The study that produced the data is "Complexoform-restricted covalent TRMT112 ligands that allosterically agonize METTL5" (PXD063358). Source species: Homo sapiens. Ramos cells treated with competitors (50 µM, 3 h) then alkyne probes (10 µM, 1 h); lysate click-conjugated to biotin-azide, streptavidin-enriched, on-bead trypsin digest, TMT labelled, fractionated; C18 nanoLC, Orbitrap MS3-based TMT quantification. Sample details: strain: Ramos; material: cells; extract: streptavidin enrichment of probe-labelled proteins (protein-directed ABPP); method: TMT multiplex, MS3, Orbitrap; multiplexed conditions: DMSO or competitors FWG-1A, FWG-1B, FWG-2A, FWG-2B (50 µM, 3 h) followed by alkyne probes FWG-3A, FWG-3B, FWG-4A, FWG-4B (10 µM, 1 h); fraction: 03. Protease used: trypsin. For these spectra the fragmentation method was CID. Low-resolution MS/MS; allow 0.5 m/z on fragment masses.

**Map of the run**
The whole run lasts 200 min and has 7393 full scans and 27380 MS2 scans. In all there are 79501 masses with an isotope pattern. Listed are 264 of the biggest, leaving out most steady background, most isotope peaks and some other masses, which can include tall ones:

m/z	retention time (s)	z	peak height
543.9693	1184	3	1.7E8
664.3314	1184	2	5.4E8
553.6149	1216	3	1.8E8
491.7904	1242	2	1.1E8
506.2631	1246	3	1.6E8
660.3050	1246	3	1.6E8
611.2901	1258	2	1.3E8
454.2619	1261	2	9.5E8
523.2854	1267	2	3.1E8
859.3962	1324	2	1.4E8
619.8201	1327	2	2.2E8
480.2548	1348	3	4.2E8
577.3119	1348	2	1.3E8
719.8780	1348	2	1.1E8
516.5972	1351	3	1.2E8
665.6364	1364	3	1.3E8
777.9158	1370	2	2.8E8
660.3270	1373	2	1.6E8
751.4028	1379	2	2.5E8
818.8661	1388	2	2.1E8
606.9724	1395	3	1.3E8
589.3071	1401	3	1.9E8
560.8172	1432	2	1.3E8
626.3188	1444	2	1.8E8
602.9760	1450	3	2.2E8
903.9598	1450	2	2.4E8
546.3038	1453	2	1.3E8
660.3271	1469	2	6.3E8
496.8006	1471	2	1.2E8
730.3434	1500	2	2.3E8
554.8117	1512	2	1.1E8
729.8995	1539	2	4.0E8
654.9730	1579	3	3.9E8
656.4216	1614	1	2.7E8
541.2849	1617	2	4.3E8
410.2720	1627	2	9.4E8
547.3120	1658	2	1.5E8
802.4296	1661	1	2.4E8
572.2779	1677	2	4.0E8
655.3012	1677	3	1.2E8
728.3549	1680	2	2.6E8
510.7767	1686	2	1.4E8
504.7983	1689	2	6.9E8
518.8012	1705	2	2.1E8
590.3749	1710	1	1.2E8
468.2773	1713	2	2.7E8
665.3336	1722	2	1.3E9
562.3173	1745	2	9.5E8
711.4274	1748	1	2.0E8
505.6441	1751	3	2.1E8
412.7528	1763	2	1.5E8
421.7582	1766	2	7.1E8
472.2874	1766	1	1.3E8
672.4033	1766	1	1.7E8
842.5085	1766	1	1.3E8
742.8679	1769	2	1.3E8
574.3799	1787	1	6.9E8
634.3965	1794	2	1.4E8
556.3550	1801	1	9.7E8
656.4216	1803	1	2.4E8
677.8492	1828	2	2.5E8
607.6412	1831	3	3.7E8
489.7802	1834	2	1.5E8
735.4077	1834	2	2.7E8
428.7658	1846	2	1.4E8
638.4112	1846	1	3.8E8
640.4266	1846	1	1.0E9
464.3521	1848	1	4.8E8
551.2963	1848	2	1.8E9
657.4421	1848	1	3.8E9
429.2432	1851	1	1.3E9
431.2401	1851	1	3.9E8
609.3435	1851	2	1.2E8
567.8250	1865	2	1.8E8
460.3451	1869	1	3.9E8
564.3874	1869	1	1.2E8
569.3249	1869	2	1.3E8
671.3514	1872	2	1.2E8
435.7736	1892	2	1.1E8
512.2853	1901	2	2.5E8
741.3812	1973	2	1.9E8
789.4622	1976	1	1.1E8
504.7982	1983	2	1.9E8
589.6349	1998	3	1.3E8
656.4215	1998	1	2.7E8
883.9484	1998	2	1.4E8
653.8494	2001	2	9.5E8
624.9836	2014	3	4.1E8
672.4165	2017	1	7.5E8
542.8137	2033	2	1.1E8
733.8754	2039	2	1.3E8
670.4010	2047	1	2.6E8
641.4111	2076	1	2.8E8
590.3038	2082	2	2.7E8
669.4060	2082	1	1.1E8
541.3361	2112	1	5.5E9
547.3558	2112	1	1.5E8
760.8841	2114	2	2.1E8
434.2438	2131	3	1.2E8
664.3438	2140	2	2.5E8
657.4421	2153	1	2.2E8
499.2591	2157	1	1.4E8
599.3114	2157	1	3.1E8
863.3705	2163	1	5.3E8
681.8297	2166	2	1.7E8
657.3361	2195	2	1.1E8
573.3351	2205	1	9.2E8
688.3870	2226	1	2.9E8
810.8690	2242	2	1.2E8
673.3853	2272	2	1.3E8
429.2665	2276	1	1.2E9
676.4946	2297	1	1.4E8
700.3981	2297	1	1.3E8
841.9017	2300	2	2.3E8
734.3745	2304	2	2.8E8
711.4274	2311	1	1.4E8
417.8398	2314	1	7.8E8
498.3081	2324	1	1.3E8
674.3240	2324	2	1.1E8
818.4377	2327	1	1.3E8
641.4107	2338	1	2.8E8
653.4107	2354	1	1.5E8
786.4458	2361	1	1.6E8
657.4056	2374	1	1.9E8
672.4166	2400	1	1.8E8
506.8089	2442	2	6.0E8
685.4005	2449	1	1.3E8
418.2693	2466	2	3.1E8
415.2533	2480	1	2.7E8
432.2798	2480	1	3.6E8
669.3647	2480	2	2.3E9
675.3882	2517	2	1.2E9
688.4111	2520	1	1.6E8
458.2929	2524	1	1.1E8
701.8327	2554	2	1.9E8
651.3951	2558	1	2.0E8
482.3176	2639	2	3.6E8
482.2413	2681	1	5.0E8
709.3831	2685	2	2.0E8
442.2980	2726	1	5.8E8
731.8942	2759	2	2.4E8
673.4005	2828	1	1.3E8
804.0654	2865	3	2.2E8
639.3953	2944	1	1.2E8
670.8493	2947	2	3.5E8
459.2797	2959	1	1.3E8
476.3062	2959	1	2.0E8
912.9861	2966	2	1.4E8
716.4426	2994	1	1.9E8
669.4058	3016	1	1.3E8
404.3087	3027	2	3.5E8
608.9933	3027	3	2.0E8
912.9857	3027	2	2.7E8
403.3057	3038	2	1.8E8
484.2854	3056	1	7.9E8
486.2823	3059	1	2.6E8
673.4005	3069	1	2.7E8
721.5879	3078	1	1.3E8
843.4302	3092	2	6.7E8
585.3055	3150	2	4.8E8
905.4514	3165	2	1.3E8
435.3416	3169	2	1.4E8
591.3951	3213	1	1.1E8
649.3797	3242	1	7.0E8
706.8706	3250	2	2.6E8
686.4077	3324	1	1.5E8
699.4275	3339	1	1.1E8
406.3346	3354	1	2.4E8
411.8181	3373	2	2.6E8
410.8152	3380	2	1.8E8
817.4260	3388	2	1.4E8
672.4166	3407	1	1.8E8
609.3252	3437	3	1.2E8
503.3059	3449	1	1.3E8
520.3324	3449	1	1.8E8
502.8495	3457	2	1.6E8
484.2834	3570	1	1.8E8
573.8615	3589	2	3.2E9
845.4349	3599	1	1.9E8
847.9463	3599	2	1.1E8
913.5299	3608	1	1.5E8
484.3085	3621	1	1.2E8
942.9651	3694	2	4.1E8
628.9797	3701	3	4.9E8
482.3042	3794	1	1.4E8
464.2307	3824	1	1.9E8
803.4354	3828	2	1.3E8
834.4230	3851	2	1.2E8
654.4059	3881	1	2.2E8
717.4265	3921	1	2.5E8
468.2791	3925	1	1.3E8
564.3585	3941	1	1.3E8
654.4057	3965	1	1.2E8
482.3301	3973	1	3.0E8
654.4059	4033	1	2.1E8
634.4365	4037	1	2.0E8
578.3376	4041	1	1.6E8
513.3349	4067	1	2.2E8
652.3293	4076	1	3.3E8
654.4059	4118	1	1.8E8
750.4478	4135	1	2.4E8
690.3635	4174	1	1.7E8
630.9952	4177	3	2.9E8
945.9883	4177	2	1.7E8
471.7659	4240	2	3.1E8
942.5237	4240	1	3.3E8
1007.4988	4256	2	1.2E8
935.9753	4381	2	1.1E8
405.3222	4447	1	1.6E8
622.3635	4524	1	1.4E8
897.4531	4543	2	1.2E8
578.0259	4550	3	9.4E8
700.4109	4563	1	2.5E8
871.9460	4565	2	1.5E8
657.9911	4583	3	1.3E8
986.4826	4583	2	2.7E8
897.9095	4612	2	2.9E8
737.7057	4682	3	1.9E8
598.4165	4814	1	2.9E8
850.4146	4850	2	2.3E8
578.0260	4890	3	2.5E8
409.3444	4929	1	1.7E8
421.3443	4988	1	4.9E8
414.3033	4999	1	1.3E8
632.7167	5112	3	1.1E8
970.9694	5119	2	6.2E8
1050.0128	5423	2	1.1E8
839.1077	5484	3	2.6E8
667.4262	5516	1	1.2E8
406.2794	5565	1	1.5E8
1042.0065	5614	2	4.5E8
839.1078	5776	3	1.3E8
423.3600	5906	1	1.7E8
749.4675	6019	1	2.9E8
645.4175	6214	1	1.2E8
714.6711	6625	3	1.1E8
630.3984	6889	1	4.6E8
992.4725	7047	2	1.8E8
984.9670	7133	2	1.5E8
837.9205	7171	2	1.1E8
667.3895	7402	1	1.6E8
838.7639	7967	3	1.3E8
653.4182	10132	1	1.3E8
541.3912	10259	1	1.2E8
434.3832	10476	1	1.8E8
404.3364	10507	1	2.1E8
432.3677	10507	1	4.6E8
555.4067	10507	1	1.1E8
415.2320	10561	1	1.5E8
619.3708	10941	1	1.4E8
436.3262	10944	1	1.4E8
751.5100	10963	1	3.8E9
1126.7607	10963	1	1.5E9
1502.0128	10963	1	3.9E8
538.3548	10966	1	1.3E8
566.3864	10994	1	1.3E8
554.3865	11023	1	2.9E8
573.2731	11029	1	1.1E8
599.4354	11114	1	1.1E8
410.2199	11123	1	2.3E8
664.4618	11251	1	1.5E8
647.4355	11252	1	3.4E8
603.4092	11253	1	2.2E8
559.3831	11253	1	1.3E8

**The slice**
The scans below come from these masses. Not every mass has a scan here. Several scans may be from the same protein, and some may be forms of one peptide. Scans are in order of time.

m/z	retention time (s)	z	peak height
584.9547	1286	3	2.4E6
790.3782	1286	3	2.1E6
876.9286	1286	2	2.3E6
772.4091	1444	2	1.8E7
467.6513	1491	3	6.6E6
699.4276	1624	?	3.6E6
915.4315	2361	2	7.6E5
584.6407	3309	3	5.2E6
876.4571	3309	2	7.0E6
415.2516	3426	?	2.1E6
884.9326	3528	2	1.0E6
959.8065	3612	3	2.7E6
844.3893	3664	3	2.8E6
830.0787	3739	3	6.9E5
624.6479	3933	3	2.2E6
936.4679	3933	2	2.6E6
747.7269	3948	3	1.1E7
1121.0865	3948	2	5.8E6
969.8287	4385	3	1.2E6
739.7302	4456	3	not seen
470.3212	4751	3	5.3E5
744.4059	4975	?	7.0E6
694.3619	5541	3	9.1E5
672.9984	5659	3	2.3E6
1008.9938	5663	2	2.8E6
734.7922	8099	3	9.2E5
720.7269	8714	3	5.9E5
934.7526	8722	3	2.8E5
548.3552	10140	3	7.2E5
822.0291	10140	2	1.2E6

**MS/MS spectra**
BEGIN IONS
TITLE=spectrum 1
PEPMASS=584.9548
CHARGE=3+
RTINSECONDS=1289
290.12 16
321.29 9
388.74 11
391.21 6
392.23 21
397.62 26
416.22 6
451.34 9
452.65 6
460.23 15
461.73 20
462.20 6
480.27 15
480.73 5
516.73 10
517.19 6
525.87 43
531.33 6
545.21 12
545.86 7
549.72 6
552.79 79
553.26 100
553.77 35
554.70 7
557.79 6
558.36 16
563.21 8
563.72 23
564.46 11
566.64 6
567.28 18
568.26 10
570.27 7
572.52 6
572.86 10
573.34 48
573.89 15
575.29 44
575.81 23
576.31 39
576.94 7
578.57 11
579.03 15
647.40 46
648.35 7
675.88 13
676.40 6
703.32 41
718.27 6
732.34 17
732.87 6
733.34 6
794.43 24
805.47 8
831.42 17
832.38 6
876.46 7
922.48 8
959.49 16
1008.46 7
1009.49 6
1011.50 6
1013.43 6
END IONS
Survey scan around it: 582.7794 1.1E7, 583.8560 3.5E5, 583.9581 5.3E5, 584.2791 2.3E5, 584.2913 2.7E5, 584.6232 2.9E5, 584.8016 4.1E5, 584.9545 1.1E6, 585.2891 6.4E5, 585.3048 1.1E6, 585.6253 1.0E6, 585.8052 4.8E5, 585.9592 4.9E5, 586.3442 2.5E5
Fragment ions: 290.12 is y2 | 460.23 is y4 | 575.29 is y5 | 703.32 is y6 | 831.42 is y7 | 416.22 is y7++ | 959.49 is y8 | 480.27 is y8++ | 392.23 is b1 | 794.43 is b5 | 922.48 is b6 | 461.73 is b6++ | 525.87 is b7++ | 675.88 is b10++ | 732.34 is b11++ | 558.36 is b3-H2O | 516.73 is b7-H2O++ | 647.40 is b4 or b9++ | 579.03 is precursor-H2O+++ | 832.38 is y7 M+1
Rank 1: [TMTpro]-SPSAM[Oxidation]QQQDGLDR, 99%

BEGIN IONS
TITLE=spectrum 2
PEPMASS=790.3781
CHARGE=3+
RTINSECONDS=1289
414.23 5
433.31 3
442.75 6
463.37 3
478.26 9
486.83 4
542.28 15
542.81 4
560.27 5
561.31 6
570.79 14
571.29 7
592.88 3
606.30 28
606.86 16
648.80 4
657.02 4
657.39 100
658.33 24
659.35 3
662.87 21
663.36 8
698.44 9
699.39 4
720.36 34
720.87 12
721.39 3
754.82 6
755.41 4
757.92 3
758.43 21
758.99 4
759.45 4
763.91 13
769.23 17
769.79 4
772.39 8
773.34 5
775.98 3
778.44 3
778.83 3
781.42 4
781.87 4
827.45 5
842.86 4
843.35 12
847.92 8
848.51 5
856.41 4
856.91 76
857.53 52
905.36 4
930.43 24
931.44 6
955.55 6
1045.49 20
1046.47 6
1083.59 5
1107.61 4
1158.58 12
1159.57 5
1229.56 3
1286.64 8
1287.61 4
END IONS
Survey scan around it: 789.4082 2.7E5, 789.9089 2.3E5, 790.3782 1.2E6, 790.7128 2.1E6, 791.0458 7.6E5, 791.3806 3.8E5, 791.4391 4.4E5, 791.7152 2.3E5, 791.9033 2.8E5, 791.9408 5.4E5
Fragment ions: 463.37 is y3 | 560.27 is y4 | 657.39 is y5 | 843.35 is y7 | 930.43 is y8 | 1045.49 is y9 | 1158.58 is y10 | 1229.56 is y11 | 1286.64 is y12 | 433.31 is b1 | 561.31 is b2 | 698.44 is b3 | 827.45 is b4 | 414.23 is b4++ | 442.75 is b5++ | 955.55 is b6 | 478.26 is b6++ | 1083.59 is b7 | 662.87 is b10++ | 720.36 is b11++ | 763.91 is b12++ | 856.91 is b14++ | 542.28 is y4-H2O or b7++ | 570.79 is b8++ or y10-H2O++ | 606.30 is b9++ or y11-H2O++ | 658.33 is y5 M+1 | 699.39 is b3 M+1 | 931.44 is y8 M+1 | 1046.47 is y9 M+1 | 1159.57 is y10 M+1 | 1287.61 is y12 M+1
Rank 1: [TMTpro]-QQHEGAQGALDSGEPPQC[Carbamidomethyl]R, 99%

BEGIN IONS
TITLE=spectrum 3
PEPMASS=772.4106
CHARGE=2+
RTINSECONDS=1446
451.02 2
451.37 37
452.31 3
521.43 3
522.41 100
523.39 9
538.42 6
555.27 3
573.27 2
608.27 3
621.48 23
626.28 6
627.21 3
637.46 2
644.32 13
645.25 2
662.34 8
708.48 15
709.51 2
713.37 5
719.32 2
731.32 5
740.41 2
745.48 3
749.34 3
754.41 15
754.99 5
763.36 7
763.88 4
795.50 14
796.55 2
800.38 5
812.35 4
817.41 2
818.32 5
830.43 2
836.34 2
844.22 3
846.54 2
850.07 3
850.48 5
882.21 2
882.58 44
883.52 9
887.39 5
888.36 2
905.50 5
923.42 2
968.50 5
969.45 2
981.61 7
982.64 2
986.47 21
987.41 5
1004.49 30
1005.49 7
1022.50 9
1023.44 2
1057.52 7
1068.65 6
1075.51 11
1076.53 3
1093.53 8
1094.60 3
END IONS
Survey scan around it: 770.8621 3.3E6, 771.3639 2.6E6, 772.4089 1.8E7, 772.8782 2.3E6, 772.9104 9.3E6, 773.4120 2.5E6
Fragment ions: 451.37 is y1 | 522.41 is y2 | 621.48 is y3 | 708.48 is y4 | 795.50 is y5 | 882.58 is y6 | 981.61 is y7 | 1068.65 is y8 | 662.34 is b7 | 749.34 is b8 | 836.34 is b9 | 923.42 is b10 | 1022.50 is b11 | 1093.53 is b12 | 644.32 is b7-H2O | 731.32 is b8-H2O | 818.32 is b9-H2O | 905.50 is b10-H2O | 1004.49 is b11-H2O | 1075.51 is b12-H2O | 452.31 is y1 M+1 | 523.39 is y2 M+1 | 645.25 is b7-H2O M+1 | 709.51 is y4 M+1 | 796.55 is y5 M+1 | 883.52 is y6 M+1 | 982.64 is y7 M+1 | 1005.49 is b11-H2O M+1 | 1023.44 is b11 M+1 | 1076.53 is b12-H2O M+1 | 1094.60 is b12 M+1
Rank 1: TSSEASVSSSVAK[TMTpro], 99%

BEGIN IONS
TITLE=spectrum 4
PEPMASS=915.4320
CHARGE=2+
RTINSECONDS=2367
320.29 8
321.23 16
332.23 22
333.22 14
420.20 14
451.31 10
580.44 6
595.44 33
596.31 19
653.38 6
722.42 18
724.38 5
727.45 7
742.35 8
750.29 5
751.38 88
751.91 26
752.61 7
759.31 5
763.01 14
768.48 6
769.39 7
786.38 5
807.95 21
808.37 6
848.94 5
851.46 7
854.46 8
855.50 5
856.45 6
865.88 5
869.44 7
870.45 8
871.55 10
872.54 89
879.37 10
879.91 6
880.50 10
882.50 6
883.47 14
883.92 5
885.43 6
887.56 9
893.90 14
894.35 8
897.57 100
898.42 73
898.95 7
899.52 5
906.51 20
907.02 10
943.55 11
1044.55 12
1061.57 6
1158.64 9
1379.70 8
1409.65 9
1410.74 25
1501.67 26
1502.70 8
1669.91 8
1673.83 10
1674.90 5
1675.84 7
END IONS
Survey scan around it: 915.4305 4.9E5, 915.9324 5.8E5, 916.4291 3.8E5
Fragment ions: 451.31 is y1 | 580.44 is y2 | 727.45 is y3 | 856.45 is y4 | 943.55 is y5 | 1044.55 is y6 | 1158.64 is y7 | 1501.67 is y10 | 751.38 is y10++ | 807.95 is y11++ | 786.38 is b7 | 887.56 is b8 | 1379.70 is b12 | 742.35 is y10-H2O++ | 768.48 is b7-H2O | 769.39 is b7-NH3 | 869.44 is b8-H2O | 870.45 is b8-NH3 | 906.51 is precursor-H2O++ | 1502.70 is y10 M+1
Rank 1: NTLPDMNTSEM[Oxidation]EK[TMTpro], 99%

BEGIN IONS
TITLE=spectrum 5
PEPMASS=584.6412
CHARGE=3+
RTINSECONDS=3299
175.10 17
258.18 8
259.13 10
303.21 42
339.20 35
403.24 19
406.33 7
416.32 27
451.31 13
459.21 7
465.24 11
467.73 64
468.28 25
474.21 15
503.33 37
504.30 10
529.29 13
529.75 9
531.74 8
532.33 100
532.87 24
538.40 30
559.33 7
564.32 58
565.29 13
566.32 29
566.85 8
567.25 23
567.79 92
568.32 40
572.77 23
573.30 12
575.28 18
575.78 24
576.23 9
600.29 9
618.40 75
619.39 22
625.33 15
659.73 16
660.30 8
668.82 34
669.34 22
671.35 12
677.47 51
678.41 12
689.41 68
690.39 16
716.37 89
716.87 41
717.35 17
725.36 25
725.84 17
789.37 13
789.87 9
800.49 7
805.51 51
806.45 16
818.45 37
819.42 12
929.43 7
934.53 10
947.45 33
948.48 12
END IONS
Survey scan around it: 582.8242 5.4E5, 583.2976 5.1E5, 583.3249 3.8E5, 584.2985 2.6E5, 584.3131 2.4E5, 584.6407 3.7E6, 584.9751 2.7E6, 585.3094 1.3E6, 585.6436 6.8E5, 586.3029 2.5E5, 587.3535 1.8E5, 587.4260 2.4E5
Fragment ions: 175.10 is y1 | 303.21 is y2 | 416.32 is y3 | 503.33 is y4 | 618.40 is y5 | 689.41 is y6 | 818.45 is y7 | 947.45 is y8 | 474.21 is y8++ | 538.40 is y9++ | 406.33 is b1 | 564.32 is b3 | 677.47 is b4 | 805.51 is b5 | 934.53 is b6 | 467.73 is b6++ | 532.33 is b7++ | 567.79 is b8++ | 625.33 is b9++ | 668.82 is b10++ | 725.36 is b11++ | 789.37 is b12++ | 671.35 is y6-H2O | 800.49 is y7-H2O | 929.43 is y8-H2O | 716.37 is b11-H2O++ | 465.24 is a2 or y8-H2O++ | 504.30 is y4 M+1 | 565.29 is b3 M+1 | 619.39 is y5 M+1 | 678.41 is b4 M+1 | 690.39 is y6 M+1 | 806.45 is b5 M+1 | 819.42 is y7 M+1 | 948.48 is y8 M+1
Rank 1: [TMTpro]-TSALQEEADSIQR, 99%

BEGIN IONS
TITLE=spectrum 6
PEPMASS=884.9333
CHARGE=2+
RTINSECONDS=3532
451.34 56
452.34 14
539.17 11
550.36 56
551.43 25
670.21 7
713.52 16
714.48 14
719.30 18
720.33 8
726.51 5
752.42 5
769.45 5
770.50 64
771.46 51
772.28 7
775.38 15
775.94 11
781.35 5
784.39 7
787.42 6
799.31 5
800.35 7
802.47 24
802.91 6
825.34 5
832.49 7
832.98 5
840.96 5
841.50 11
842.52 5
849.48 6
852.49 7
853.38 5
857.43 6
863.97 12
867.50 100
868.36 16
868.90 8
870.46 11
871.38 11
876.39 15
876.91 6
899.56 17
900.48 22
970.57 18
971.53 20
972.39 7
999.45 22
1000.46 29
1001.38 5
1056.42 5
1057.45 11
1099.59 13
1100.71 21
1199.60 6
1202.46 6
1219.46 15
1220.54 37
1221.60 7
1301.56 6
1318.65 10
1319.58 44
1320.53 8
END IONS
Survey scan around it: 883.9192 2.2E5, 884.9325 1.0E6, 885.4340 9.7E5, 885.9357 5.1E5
Fragment ions: 451.34 is y1 | 550.36 is y2 | 713.52 is y3 | 770.50 is y4 | 899.56 is y5 | 970.57 is y6 | 1099.59 is y7 | 670.21 is b5 | 799.31 is b6 | 870.46 is b7 | 999.45 is b8 | 1056.42 is b9 | 1219.46 is b10 | 1318.65 is b11 | 752.42 is y4-H2O | 781.35 is b6-H2O | 852.49 is b7-H2O | 1301.56 is b11-NH3 | 452.34 is y1 M+1 | 551.43 is y2 M+1
Rank 1: YYDEVEAEGYVK[TMTpro], 99%

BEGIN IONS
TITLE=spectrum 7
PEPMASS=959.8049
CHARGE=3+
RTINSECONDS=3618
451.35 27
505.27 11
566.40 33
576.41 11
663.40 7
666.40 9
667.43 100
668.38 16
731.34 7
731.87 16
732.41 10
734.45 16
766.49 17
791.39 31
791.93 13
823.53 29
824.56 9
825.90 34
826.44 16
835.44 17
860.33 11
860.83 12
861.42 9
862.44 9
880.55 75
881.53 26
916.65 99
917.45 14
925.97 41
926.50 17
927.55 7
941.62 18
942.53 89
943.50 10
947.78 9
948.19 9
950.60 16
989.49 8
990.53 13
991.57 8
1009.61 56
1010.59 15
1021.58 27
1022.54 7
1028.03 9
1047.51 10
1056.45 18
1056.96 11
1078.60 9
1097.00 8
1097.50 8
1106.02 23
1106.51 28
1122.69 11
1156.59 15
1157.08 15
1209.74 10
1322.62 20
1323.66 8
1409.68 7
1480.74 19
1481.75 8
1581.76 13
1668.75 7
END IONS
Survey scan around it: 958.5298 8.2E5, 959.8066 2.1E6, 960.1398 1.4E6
Fragment ions: 451.35 is y1 | 566.40 is y2 | 667.43 is y3 | 766.49 is y4 | 823.53 is y5 | 880.55 is y6 | 1009.61 is y7 | 1122.69 is y8 | 1209.74 is y9 | 576.41 is b3 | 663.40 is b4 | 734.45 is b5 | 835.44 is b6 | 950.60 is b7 | 1021.58 is b8 | 1078.60 is b9 | 1322.62 is b11 | 1409.68 is b12 | 1480.74 is b13 | 1581.76 is b14 | 791.39 is b14++ | 1668.75 is b15 | 1028.03 is b19++ | 1056.45 is b20++ | 1106.51 is b21++ | 1156.59 is b22++ | 862.44 is y6-H2O | 731.87 is b13-H2O++ | 825.90 is b15-H2O++ | 925.97 is b17-H2O++ | 990.53 is b18-H2O++ | 1047.51 is b20-H2O++ | 1097.00 is b21-H2O++ | 505.27 is b2 or y7++ | 668.38 is y3 M+1 | 824.56 is y5 M+1 | 881.53 is y6 M+1 | 1010.59 is y7 M+1 | 1323.66 is b11 M+1 | 1481.75 is b13 M+1
Rank 1: [TMTpro]-AEASATDAGDESATSSIEGGVTDK[TMTpro], 99%

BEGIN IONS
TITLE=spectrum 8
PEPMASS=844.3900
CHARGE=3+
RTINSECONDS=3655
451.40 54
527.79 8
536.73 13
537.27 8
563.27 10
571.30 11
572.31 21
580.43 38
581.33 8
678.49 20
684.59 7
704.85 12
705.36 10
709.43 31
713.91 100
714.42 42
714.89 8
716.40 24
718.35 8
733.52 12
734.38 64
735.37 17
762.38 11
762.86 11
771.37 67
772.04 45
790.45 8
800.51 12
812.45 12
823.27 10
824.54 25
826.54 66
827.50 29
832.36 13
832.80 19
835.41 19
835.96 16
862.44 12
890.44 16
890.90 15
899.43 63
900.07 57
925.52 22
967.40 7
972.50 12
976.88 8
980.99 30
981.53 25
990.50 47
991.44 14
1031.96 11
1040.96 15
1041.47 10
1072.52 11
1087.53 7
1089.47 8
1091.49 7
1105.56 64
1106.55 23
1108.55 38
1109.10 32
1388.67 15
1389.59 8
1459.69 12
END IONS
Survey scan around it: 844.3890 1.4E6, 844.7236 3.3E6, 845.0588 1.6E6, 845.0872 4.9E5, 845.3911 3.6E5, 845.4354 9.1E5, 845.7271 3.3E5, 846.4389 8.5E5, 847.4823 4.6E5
Fragment ions: 451.40 is y1 | 580.43 is y2 | 709.43 is y3 | 824.54 is y4 | 925.52 is y5 | 1072.52 is y6 | 572.31 is y7++ | 713.91 is y9++ | 771.37 is y10++ | 835.41 is y11++ | 899.43 is y12++ | 980.99 is y13++ | 1108.55 is y16++ | 571.30 is b6 | 734.38 is b7 | 862.44 is b8 | 990.50 is b9 | 1105.56 is b10 | 1388.67 is b12 | 1459.69 is b13 | 976.88 is b17++ | 1040.96 is b18++ | 527.79 is y6-H2O++ | 704.85 is y9-H2O++ | 762.38 is y10-H2O++ | 890.44 is y12-H2O++ | 716.40 is b7-H2O | 1087.53 is b10-H2O | 967.40 is b17-H2O++ | 1031.96 is b18-H2O++ or y14++ | 581.33 is y2 M+1 | 735.37 is b7 M+1 | 991.44 is b9 M+1 | 1106.55 is b10 M+1 | 1389.59 is b12 M+1
Rank 1: VESPGTYQQDPWAM[Oxidation]TDEEK[TMTpro], 99%

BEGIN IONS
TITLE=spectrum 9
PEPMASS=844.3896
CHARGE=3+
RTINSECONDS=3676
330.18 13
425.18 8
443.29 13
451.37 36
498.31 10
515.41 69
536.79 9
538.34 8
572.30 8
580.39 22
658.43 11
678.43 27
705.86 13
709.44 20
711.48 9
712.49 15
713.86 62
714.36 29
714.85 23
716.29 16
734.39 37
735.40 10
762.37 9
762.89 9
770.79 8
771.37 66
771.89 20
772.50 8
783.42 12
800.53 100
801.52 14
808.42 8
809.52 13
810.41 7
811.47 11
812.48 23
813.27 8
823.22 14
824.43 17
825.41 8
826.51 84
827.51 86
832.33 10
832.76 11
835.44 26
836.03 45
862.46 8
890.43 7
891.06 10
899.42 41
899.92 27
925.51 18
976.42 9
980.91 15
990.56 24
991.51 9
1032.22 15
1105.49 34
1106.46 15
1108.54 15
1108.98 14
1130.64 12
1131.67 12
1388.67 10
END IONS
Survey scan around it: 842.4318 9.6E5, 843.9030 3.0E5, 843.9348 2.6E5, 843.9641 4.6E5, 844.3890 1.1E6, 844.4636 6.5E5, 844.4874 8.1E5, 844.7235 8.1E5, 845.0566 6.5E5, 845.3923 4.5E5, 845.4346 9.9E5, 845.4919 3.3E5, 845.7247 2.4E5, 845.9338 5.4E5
The same precursor as scan 8 and at about the same time. The peaks in common include that scan's y5, y7++, y9++, y10++, y11++, y12++, y13++ and y16++.
Fragment ions: 451.37 is y1 | 580.39 is y2 | 709.44 is y3 | 824.43 is y4 | 925.51 is y5 | 536.79 is y6++ | 572.30 is y7++ | 713.86 is y9++ | 771.37 is y10++ | 835.44 is y11++ | 899.42 is y12++ | 980.91 is y13++ | 1108.54 is y16++ | 734.39 is b7 | 862.46 is b8 | 990.56 is b9 | 1105.49 is b10 | 1388.67 is b12 | 976.42 is b17++ | 762.37 is y10-H2O++ | 826.51 is y11-H2O++ | 890.43 is y12-H2O++ | 716.29 is b7-H2O | 735.40 is b7 M+1 | 825.41 is y4 M+1 | 991.51 is b9 M+1 | 1106.46 is b10 M+1
Rank 1: VESPGTYQQDPWAM[Oxidation]TDEEK[TMTpro], 99%

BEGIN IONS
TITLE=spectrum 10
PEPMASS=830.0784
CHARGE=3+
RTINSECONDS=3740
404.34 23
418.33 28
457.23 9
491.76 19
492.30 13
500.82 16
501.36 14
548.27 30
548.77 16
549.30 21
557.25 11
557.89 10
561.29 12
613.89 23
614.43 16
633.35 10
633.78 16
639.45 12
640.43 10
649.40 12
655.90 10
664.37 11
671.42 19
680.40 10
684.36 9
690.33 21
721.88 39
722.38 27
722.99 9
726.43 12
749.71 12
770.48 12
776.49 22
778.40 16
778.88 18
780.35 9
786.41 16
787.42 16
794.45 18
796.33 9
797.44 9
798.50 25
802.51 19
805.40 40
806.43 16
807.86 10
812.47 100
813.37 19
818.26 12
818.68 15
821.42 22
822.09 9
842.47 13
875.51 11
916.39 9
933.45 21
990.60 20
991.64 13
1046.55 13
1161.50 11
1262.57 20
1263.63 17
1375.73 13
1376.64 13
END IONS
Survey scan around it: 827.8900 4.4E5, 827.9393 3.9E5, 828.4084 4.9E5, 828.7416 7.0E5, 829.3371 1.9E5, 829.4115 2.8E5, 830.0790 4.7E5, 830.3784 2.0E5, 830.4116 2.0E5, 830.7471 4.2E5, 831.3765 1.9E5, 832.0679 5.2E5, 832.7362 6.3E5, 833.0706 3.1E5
Fragment ions: 404.34 is y3 | 633.35 is y5 | 690.33 is y6 | 805.40 is y7 | 933.45 is y8 | 1046.55 is y9 | 1161.50 is y10 | 1262.57 is y11 | 1375.73 is y12 | 776.49 is b4 | 457.23 is b5++ | 500.82 is b6++ | 613.89 is b8++ | 664.37 is b9++ | 721.88 is b10++ | 778.40 is b11++ | 842.47 is b12++ | 787.42 is y7-H2O | 916.39 is y8-NH3 | 806.43 is y7 M+1 | 1263.63 is y11 M+1 | 1376.64 is y12 M+1
Rank 1: [TMTpro]-EDVQHSIITDLQN[Deamidated]GNDQTR, 98%

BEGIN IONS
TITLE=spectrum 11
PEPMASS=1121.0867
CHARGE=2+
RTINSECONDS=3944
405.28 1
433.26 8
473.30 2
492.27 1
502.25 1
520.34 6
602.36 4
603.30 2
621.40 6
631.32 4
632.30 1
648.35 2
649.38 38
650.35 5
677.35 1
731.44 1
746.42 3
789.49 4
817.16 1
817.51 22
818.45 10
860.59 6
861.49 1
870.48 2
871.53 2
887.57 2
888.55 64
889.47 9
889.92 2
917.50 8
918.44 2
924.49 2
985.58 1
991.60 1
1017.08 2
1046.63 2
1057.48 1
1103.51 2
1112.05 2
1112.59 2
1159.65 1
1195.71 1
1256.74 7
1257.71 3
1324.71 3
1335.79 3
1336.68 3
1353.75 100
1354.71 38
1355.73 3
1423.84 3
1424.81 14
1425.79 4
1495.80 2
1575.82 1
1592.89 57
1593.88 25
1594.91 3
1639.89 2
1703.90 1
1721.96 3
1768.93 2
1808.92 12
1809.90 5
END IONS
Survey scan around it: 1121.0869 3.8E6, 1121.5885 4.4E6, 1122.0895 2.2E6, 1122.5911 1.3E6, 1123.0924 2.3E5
Fragment ions: 473.30 is y4 | 602.36 is y5 | 731.44 is y6 | 818.45 is y7 | 917.50 is y8 | 1046.63 is y9 | 1256.74 is y11 | 1353.75 is y12 | 1424.81 is y13 | 1495.80 is y14 | 1592.89 is y15 | 1721.96 is y16 | 1808.92 is y17 | 433.26 is b1 | 520.34 is b2 | 649.38 is b3 | 746.42 is b4 | 817.51 is b5 | 888.55 is b6 | 985.58 is b7 | 1195.71 is b9 | 1324.71 is b10 | 1423.84 is b11 | 1639.89 is b13 | 1768.93 is b14 | 1335.79 is y12-H2O | 1336.68 is y12-NH3 | 1703.90 is y16-H2O | 631.32 is b3-H2O | 870.48 is b6-H2O | 871.53 is b6-NH3 | 405.28 is a1 | 621.40 is a3 | 789.49 is a5 | 860.59 is a6 | 603.30 is y5 M+1 | 650.35 is b3 M+1 | 889.47 is b6 M+1 | 918.44 is y8 M+1 | 1257.71 is y11 M+1 | 1354.71 is y12 M+1 | 1425.79 is y13 M+1 | 1593.88 is y15 M+1 | 1809.90 is y17 M+1
Rank 1: [TMTpro]-QSEPAAPPLEVSEEQVAR, 99%

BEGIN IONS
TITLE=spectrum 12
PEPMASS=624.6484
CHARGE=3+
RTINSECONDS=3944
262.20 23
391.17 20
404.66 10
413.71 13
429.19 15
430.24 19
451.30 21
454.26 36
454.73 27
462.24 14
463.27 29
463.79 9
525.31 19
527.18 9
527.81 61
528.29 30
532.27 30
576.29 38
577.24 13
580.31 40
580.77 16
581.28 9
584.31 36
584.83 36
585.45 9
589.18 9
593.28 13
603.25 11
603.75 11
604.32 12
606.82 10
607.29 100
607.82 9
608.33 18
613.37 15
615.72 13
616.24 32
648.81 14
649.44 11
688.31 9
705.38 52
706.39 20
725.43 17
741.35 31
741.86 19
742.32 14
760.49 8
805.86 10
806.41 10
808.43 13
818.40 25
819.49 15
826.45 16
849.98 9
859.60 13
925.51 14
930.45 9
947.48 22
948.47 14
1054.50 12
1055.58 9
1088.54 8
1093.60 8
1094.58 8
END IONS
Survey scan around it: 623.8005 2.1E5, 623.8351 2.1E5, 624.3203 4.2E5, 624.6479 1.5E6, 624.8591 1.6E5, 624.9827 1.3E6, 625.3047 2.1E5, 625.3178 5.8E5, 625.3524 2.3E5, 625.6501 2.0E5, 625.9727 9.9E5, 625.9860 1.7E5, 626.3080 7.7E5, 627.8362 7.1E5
Fragment ions: 262.20 is y2 | 391.17 is y3 | 462.24 is y4 | 576.29 is y5 | 705.38 is y6 | 818.40 is y7 | 947.48 is y8 | 725.43 is b4 | 826.45 is b5 | 925.51 is b6 | 1054.50 is b7 | 527.81 is b7++ | 584.31 is b8++ | 648.81 is b9++ | 741.35 is b11++ | 805.86 is b12++ | 688.31 is y6-NH3 | 930.45 is y8-NH3 | 808.43 is b5-H2O | 463.27 is a2 | 577.24 is y5 M+1 | 706.39 is y6 M+1 | 819.49 is y7 M+1 | 948.47 is y8 M+1 | 1055.58 is b7 M+1
Rank 1: [TMTpro]-ADAYTVELENAESR, 99%

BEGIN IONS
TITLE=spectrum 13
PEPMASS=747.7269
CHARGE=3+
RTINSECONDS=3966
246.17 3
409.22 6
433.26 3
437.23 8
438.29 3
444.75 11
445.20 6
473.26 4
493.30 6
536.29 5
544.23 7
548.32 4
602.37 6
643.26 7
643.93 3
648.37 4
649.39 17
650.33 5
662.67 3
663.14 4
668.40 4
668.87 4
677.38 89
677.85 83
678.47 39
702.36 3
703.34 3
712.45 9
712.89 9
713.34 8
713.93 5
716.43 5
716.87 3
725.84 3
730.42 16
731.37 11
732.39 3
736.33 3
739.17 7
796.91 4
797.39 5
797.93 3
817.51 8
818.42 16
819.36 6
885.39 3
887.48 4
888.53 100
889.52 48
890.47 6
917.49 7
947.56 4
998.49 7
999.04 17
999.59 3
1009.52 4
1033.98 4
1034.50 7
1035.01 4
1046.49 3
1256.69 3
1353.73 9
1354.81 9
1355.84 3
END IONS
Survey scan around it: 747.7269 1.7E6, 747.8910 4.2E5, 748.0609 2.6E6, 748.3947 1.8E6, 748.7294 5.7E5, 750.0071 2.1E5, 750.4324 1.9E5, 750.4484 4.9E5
Same neutral mass as scan 11, at another charge and at about the same time. The peaks in common include scan 11's y4, y5, y6, y7, y8, y9, y11 and y12.
Fragment ions: 246.17 is y2 | 473.26 is y4 | 602.37 is y5 | 731.37 is y6 | 818.42 is y7 | 917.49 is y8 | 1046.49 is y9 | 1256.69 is y11 | 1353.73 is y12 | 677.38 is y12++ | 796.91 is y15++ | 433.26 is b1 | 649.39 is b3 | 817.51 is b5 | 888.53 is b6 | 444.75 is b6++ | 712.45 is b11++ | 998.49 is b16++ | 668.40 is y12-H2O++ | 650.33 is b3 M+1 | 732.39 is y6 M+1 | 819.36 is y7 M+1 | 889.52 is b6 M+1 | 1354.81 is y12 M+1
Rank 1: [TMTpro]-QSEPAAPPLEVSEEQVAR, 99%

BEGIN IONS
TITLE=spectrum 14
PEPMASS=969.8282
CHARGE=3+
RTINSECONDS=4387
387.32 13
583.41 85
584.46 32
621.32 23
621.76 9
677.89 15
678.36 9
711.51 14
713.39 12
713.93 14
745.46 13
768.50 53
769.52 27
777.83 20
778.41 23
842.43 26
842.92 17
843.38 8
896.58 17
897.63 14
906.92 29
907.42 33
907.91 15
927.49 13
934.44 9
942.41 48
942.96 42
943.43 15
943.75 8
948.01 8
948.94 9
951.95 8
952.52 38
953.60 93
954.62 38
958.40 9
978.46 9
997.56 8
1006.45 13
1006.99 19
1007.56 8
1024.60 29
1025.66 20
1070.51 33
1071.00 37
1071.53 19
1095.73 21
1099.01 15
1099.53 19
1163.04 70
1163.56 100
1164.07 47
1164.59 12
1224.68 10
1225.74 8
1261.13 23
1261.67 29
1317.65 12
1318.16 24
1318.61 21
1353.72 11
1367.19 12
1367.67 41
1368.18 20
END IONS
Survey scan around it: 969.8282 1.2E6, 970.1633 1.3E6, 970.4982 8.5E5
Fragment ions: 387.32 is y3 | 583.41 is y5 | 711.51 is y6 | 768.50 is y7 | 896.58 is y8 | 953.60 is y9 | 1024.60 is y10 | 1095.73 is y11 | 1224.68 is y12 | 1353.72 is y13 | 745.46 is b4 | 997.56 is b6 | 621.32 is b8++ | 713.39 is b10++ | 842.43 is b12++ | 907.42 is b13++ | 942.41 is b14++ | 978.46 is b15++ | 1006.45 is b16++ | 1071.00 is b17++ | 1099.01 is b18++ | 1163.04 is b19++ | 1261.13 is b21++ | 1317.65 is b22++ | 1367.67 is b23++ | 777.83 is b11++ or y15++ | 584.46 is y5 M+1 | 769.52 is y7 M+1 | 954.62 is y9 M+1 | 1025.66 is y10 M+1 | 1225.74 is y12 M+1
Rank 1: [TMTpro]-QLAQHDEDLAEEEAAGQGQPVLVR, 99%

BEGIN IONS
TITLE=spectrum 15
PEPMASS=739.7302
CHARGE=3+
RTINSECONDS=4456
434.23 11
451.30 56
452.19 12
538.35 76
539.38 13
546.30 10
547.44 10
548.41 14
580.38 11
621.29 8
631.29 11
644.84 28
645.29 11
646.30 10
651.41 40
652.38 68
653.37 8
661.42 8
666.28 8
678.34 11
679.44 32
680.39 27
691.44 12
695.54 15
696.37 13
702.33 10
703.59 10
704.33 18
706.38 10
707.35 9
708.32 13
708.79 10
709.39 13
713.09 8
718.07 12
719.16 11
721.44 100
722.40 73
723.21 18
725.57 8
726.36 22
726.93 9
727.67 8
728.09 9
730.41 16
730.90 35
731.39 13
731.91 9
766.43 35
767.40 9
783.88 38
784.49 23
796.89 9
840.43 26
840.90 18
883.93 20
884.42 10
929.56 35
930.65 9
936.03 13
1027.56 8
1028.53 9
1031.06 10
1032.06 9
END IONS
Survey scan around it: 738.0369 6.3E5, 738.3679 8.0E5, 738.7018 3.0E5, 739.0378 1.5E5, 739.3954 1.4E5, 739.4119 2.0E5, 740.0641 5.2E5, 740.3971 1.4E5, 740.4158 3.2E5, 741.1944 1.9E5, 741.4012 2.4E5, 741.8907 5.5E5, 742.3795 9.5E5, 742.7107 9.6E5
Fragment ions: 451.30 is y1 | 538.35 is y2 | 651.41 is y3 | 766.43 is y4 | 929.56 is y5 | 691.44 is b3 | 644.84 is b8++ | 726.36 is b9++ | 783.88 is b10++ | 840.43 is b11++ | 883.93 is b12++ | 1028.53 is b6-H2O | 452.19 is y1 M+1 | 539.38 is y2 M+1 | 767.40 is y4 M+1 | 930.65 is y5 M+1
Rank 1: EK[TMTpro]EPEEELYDLSK[TMTpro], 99%

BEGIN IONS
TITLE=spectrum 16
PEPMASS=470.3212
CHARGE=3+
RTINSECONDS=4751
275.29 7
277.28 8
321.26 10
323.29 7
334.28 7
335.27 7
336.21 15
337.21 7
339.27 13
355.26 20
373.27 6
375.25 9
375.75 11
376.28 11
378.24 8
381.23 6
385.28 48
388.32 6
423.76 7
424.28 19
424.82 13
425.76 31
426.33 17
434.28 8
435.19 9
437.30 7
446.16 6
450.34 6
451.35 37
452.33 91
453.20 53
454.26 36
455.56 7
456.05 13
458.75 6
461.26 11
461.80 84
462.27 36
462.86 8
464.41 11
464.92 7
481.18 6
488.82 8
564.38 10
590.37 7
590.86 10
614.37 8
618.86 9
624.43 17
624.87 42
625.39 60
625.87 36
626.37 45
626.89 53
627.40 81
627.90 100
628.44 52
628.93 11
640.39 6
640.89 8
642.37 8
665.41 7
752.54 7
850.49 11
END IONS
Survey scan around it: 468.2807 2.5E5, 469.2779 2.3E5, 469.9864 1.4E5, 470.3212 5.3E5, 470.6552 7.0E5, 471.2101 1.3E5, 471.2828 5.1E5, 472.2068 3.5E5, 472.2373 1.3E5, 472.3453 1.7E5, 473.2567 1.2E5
Fragment ions: 451.35 is y1 | 564.38 is y2 | 665.41 is y3 | 461.26 is b1 | 434.28 is y1-NH3 | 614.37 is b3-NH3 | 464.41 is precursor-H2O+++
Rank 1: [TMTpro]-RGILTLK[TMTpro], 60%

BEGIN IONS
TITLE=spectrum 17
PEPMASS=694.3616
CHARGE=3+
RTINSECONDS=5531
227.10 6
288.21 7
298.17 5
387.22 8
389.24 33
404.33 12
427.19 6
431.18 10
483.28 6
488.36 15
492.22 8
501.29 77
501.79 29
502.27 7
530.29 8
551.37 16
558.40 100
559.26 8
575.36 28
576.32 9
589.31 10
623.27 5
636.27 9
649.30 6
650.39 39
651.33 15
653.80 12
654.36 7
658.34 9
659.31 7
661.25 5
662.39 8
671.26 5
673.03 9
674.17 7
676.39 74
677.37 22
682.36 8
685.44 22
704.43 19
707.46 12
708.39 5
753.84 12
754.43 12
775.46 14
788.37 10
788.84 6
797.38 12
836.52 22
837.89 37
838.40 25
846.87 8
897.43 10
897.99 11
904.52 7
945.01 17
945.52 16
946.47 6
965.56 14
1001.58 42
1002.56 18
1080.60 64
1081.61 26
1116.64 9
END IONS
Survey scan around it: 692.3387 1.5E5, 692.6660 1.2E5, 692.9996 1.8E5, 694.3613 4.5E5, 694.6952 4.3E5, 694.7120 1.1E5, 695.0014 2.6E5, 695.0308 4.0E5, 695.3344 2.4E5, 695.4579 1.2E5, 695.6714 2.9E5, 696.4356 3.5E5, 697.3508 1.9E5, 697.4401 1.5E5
Fragment ions: 288.21 is y2 | 389.24 is y3 | 488.36 is y4 | 575.36 is y5 | 704.43 is y6 | 775.46 is y7 | 904.52 is y8 | 1001.58 is y9 | 501.29 is y9++ | 1116.64 is y10 | 623.27 is y11++ | 404.33 is b1 | 551.37 is b2 | 650.39 is b3 | 707.46 is b4 | 836.52 is b5 | 965.56 is b6 | 483.28 is b6++ | 1080.60 is b7 | 589.31 is b8++ | 653.80 is b9++ | 753.84 is b11++ | 797.38 is b12++ | 846.87 is b13++ | 897.43 is b14++ | 788.37 is b12-H2O++ | 837.89 is b13-H2O++ | 945.01 is b15-H2O++ | 558.40 is y5-NH3 or y10++ | 576.32 is y5 M+1 | 651.33 is b3 M+1 | 708.39 is b4 M+1 | 1002.56 is y9 M+1 | 1081.61 is b7 M+1
Rank 1: [TMTpro]-VFVGEEDPEAESVTLR, 99%

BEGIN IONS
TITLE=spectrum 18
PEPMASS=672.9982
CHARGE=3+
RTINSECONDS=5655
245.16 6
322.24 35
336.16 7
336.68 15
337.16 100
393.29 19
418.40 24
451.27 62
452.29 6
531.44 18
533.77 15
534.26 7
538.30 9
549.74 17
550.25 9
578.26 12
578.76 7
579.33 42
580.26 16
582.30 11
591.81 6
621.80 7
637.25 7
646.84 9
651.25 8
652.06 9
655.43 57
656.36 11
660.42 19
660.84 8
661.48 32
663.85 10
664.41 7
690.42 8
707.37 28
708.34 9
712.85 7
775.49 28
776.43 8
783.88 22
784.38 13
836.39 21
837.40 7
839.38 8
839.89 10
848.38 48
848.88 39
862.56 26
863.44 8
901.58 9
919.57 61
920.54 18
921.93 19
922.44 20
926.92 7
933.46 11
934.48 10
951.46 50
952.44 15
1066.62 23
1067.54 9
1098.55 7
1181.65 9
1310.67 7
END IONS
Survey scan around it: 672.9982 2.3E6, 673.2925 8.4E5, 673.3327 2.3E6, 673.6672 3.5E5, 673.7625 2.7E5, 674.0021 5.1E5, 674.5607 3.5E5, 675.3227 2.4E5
Fragment ions: 322.24 is y2 | 451.27 is y3 | 579.33 is y4 | 707.37 is y5 | 836.39 is y6 | 951.46 is y7 | 1098.55 is y8 | 549.74 is y8++ | 578.26 is y9++ | 621.80 is y10++ | 418.40 is b1 | 531.44 is b2 | 660.42 is b3 | 775.49 is b4 | 862.56 is b5 | 919.57 is b6 | 1066.62 is b7 | 533.77 is b7++ | 1181.65 is b8 | 1310.67 is b9 | 783.88 is b11++ | 848.38 is b12++ | 921.93 is b13++ | 690.42 is y5-NH3 | 933.46 is y7-H2O | 901.58 is b6-H2O | 582.30 is b8-H2O++ | 646.84 is b9-H2O++ | 839.38 is b12-H2O++ | 452.29 is y3 M+1 | 580.26 is y4 M+1 | 708.34 is y5 M+1 | 776.43 is b4 M+1 | 837.40 is y6 M+1 | 863.44 is b5 M+1 | 920.54 is b6 M+1 | 952.44 is y7 M+1 | 1067.54 is b7 M+1
Rank 1: [TMTpro]-ILEDSGFDEQQEFR, 99%

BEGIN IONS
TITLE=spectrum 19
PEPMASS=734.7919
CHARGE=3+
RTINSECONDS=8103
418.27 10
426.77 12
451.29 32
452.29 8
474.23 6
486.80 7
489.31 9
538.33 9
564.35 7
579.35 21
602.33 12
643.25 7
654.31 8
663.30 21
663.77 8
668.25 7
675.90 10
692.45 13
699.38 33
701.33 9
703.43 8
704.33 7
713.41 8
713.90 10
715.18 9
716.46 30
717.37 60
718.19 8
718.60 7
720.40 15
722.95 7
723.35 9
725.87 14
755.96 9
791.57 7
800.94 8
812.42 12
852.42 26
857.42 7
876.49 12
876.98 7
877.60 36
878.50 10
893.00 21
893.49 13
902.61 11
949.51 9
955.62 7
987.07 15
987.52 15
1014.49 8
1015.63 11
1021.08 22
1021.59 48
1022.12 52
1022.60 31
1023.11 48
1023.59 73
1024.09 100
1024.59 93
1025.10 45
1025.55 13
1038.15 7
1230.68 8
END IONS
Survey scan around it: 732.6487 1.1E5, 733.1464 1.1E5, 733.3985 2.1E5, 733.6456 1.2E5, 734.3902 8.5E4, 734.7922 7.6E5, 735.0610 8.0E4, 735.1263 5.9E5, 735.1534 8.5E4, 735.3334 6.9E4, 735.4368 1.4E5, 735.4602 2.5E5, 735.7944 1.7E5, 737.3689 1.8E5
Fragment ions: 451.29 is y1 | 579.35 is y3 | 692.45 is y4 | 902.61 is y6 | 1230.68 is y9 | 800.94 is y12++ | 857.42 is y13++ | 893.00 is y14++ | 418.27 is b1 | 489.31 is b2 | 602.33 is b3 | 703.43 is b4 | 486.80 is b6++ | 699.38 is b10++ | 755.96 is b11++ | 812.42 is b12++ | 876.49 is b14++ | 955.62 is b6-NH3 | 452.29 is y1 M+1
Rank 1: [TMTpro]-LALTLRPC[Carbamidomethyl]APILGAK[TMTpro], 99%

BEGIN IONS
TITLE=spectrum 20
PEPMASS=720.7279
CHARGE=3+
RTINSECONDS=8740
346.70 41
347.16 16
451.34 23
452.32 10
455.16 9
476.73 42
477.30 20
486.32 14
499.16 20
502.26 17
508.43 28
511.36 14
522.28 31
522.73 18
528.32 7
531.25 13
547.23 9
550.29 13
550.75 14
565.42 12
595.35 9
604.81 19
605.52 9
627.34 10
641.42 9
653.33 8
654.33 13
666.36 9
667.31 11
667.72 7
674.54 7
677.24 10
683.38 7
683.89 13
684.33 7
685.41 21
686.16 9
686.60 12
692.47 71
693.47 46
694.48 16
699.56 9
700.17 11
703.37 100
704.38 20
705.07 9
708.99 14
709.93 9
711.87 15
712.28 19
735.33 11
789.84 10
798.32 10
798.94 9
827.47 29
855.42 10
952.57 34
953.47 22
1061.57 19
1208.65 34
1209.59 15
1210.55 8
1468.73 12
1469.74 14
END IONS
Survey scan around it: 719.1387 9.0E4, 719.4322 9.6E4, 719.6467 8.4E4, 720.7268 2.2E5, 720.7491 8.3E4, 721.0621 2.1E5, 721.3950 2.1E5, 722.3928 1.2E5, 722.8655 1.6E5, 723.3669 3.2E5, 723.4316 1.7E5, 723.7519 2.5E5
Fragment ions: 451.34 is y1 | 508.43 is y2 | 595.35 is y3 | 692.47 is y4 | 346.70 is y4++ | 952.57 is y6 | 476.73 is y6++ | 550.29 is y7++ | 667.31 is y9++ | 827.47 is b4 | 1061.57 is b6 | 531.25 is b6++ | 1208.65 is b7 | 604.81 is b7++ | 653.33 is b8++ | 1468.73 is b9 | 674.54 is y4-H2O | 522.28 is b6-H2O++ | 953.47 is y6 M+1 | 1209.59 is b7 M+1
Rank 1: [TMTpro]-FYVLSM[Oxidation]FPYPSGK[TMTpro], 99%

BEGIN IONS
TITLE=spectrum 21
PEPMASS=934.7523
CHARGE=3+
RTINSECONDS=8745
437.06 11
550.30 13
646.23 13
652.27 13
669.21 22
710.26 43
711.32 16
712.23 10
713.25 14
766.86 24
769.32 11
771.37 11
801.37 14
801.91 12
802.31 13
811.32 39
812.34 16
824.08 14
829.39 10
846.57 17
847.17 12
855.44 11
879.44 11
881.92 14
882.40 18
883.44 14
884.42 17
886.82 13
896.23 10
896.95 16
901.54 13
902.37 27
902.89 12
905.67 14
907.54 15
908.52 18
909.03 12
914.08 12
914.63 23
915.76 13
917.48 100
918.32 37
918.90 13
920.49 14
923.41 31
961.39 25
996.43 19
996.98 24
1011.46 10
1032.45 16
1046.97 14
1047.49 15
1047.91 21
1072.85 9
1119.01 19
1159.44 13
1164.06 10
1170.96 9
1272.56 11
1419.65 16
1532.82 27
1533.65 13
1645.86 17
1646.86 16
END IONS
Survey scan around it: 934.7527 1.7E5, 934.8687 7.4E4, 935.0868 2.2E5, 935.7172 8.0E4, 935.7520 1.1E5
Fragment ions: 437.06 is y3 | 550.30 is y4 | 710.26 is y5 | 811.32 is y6 | 882.40 is y7 | 1011.46 is y8 | 886.82 is y14++ | 801.37 is b4 | 902.37 is b5 | 766.86 is b10++ | 961.39 is b13++ | 996.43 is b14++ | 1046.97 is b15++ | 884.42 is b5-H2O | 711.32 is y5 M+1 | 812.34 is y6 M+1
Rank 1: [TMTpro]-EYGFTEEEEIIM[Oxidation]EATC[Carbamidomethyl]LM[Oxidation]DR, 90%

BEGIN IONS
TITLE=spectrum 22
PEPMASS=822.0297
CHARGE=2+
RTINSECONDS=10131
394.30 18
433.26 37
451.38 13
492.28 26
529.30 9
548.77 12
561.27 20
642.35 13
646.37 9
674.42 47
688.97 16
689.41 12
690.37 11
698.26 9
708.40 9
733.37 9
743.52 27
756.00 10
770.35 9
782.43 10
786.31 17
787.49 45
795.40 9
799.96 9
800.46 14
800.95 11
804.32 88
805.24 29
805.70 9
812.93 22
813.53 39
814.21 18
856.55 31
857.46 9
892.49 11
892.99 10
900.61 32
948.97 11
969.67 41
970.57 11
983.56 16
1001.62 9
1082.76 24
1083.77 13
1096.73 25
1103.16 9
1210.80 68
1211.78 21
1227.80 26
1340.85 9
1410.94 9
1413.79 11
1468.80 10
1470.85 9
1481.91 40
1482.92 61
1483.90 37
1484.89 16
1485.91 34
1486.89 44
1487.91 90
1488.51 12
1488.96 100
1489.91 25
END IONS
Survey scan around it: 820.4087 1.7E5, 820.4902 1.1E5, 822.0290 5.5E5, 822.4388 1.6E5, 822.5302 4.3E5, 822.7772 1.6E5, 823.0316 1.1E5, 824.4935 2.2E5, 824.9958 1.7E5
Fragment ions: 529.30 is y4 | 642.35 is y5 | 743.52 is y6 | 856.55 is y7 | 969.67 is y8 | 1082.76 is y9 | 1210.80 is y10 | 433.26 is b1 | 561.27 is b2 | 674.42 is b3 | 787.49 is b4 | 900.61 is b5 | 1001.62 is b6 | 1227.80 is b8 | 1340.85 is b9 | 983.56 is b6-H2O | 1096.73 is b7-H2O | 646.37 is a3 | 812.93 is precursor-H2O++ | 857.46 is y7 M+1 | 970.57 is y8 M+1 | 1083.77 is y9 M+1 | 1211.78 is y10 M+1
Rank 1: [TMTpro]-QQLLLTLLLQR, 99%

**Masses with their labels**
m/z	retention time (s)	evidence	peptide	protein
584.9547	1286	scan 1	[TMTpro]-SPSAM[Oxidation]QQQDGLDR	TBC1D4
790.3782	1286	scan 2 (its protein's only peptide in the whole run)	[TMTpro]-QQHEGAQGALDSGEPPQC[Carbamidomethyl]R	LSP1 (rests on one peptide)
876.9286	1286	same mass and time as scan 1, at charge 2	[TMTpro]-SPSAM[Oxidation]QQQDGLDR	TBC1D4
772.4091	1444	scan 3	TSSEASVSSSVAK[TMTpro]	CDKN2AIP
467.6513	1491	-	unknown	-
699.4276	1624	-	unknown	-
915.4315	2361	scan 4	NTLPDMNTSEM[Oxidation]EK[TMTpro]	TBC1D4
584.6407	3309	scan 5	[TMTpro]-TSALQEEADSIQR	SYNE2
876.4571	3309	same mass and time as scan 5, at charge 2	[TMTpro]-TSALQEEADSIQR	SYNE2
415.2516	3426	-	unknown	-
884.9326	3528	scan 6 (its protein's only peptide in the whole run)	YYDEVEAEGYVK[TMTpro]	USP11 (rests on one peptide)
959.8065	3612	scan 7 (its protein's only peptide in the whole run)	[TMTpro]-AEASATDAGDESATSSIEGGVTDK[TMTpro]	THAP4 (rests on one peptide)
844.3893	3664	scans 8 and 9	VESPGTYQQDPWAM[Oxidation]TDEEK[TMTpro]	AIP
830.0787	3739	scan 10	[TMTpro]-EDVQHSIITDLQN[Deamidated]GNDQTR	POLD1
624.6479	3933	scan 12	[TMTpro]-ADAYTVELENAESR	SYNE2
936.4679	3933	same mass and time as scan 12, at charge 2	[TMTpro]-ADAYTVELENAESR	SYNE2
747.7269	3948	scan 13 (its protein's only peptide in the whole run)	[TMTpro]-QSEPAAPPLEVSEEQVAR	UBAC2 (rests on one peptide)
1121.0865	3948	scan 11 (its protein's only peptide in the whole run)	[TMTpro]-QSEPAAPPLEVSEEQVAR	UBAC2 (rests on one peptide)
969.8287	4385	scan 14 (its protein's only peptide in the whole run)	[TMTpro]-QLAQHDEDLAEEEAAGQGQPVLVR	MKNK2 (rests on one peptide)
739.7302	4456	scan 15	EK[TMTpro]EPEEELYDLSK[TMTpro]	FERMT3
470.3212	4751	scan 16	[TMTpro]-RGILTLK[TMTpro] (uncertain)	-
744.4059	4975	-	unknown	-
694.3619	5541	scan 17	[TMTpro]-VFVGEEDPEAESVTLR	FERMT3
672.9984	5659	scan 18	[TMTpro]-ILEDSGFDEQQEFR	TBC1D4
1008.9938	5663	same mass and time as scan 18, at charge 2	[TMTpro]-ILEDSGFDEQQEFR	TBC1D4
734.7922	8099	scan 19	[TMTpro]-LALTLRPC[Carbamidomethyl]APILGAK[TMTpro]	POLD1
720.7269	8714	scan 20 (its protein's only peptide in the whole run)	[TMTpro]-FYVLSM[Oxidation]FPYPSGK[TMTpro]	LARS2 (rests on one peptide)
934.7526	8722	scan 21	[TMTpro]-EYGFTEEEEIIM[Oxidation]EATC[Carbamidomethyl]LM[Oxidation]DR	SYNE2
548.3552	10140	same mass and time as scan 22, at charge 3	[TMTpro]-QQLLLTLLLQR	SYNE2
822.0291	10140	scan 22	[TMTpro]-QQLLLTLLLQR	SYNE2

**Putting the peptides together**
- Scans 1, 4 and 18: 3 peptides of TBC1 domain family member 4 (TBC1D4, O60343). These scans cover residues 300-313, 787-799 and 1146-1158 of its 1298 residues.
- Scans 5, 12, 21 and 22: 4 peptides of Nesprin-2 (SYNE2, Q8WXH0). These scans cover residues 2002-2021, 2952-2964, 3524-3534 and 4675-4688 of its 6885 residues.
- Scans 10 and 19: 2 peptides of DNA polymerase delta catalytic subunit (POLD1, P28340). These scans cover residues 353-367 and 487-505 of its 1107 residues.
- Scans 15 and 17: 2 peptides of Fermitin family homolog 3 (FERMT3, Q86UX7). These scans cover residues 20-35 and 154-166 of its 667 residues.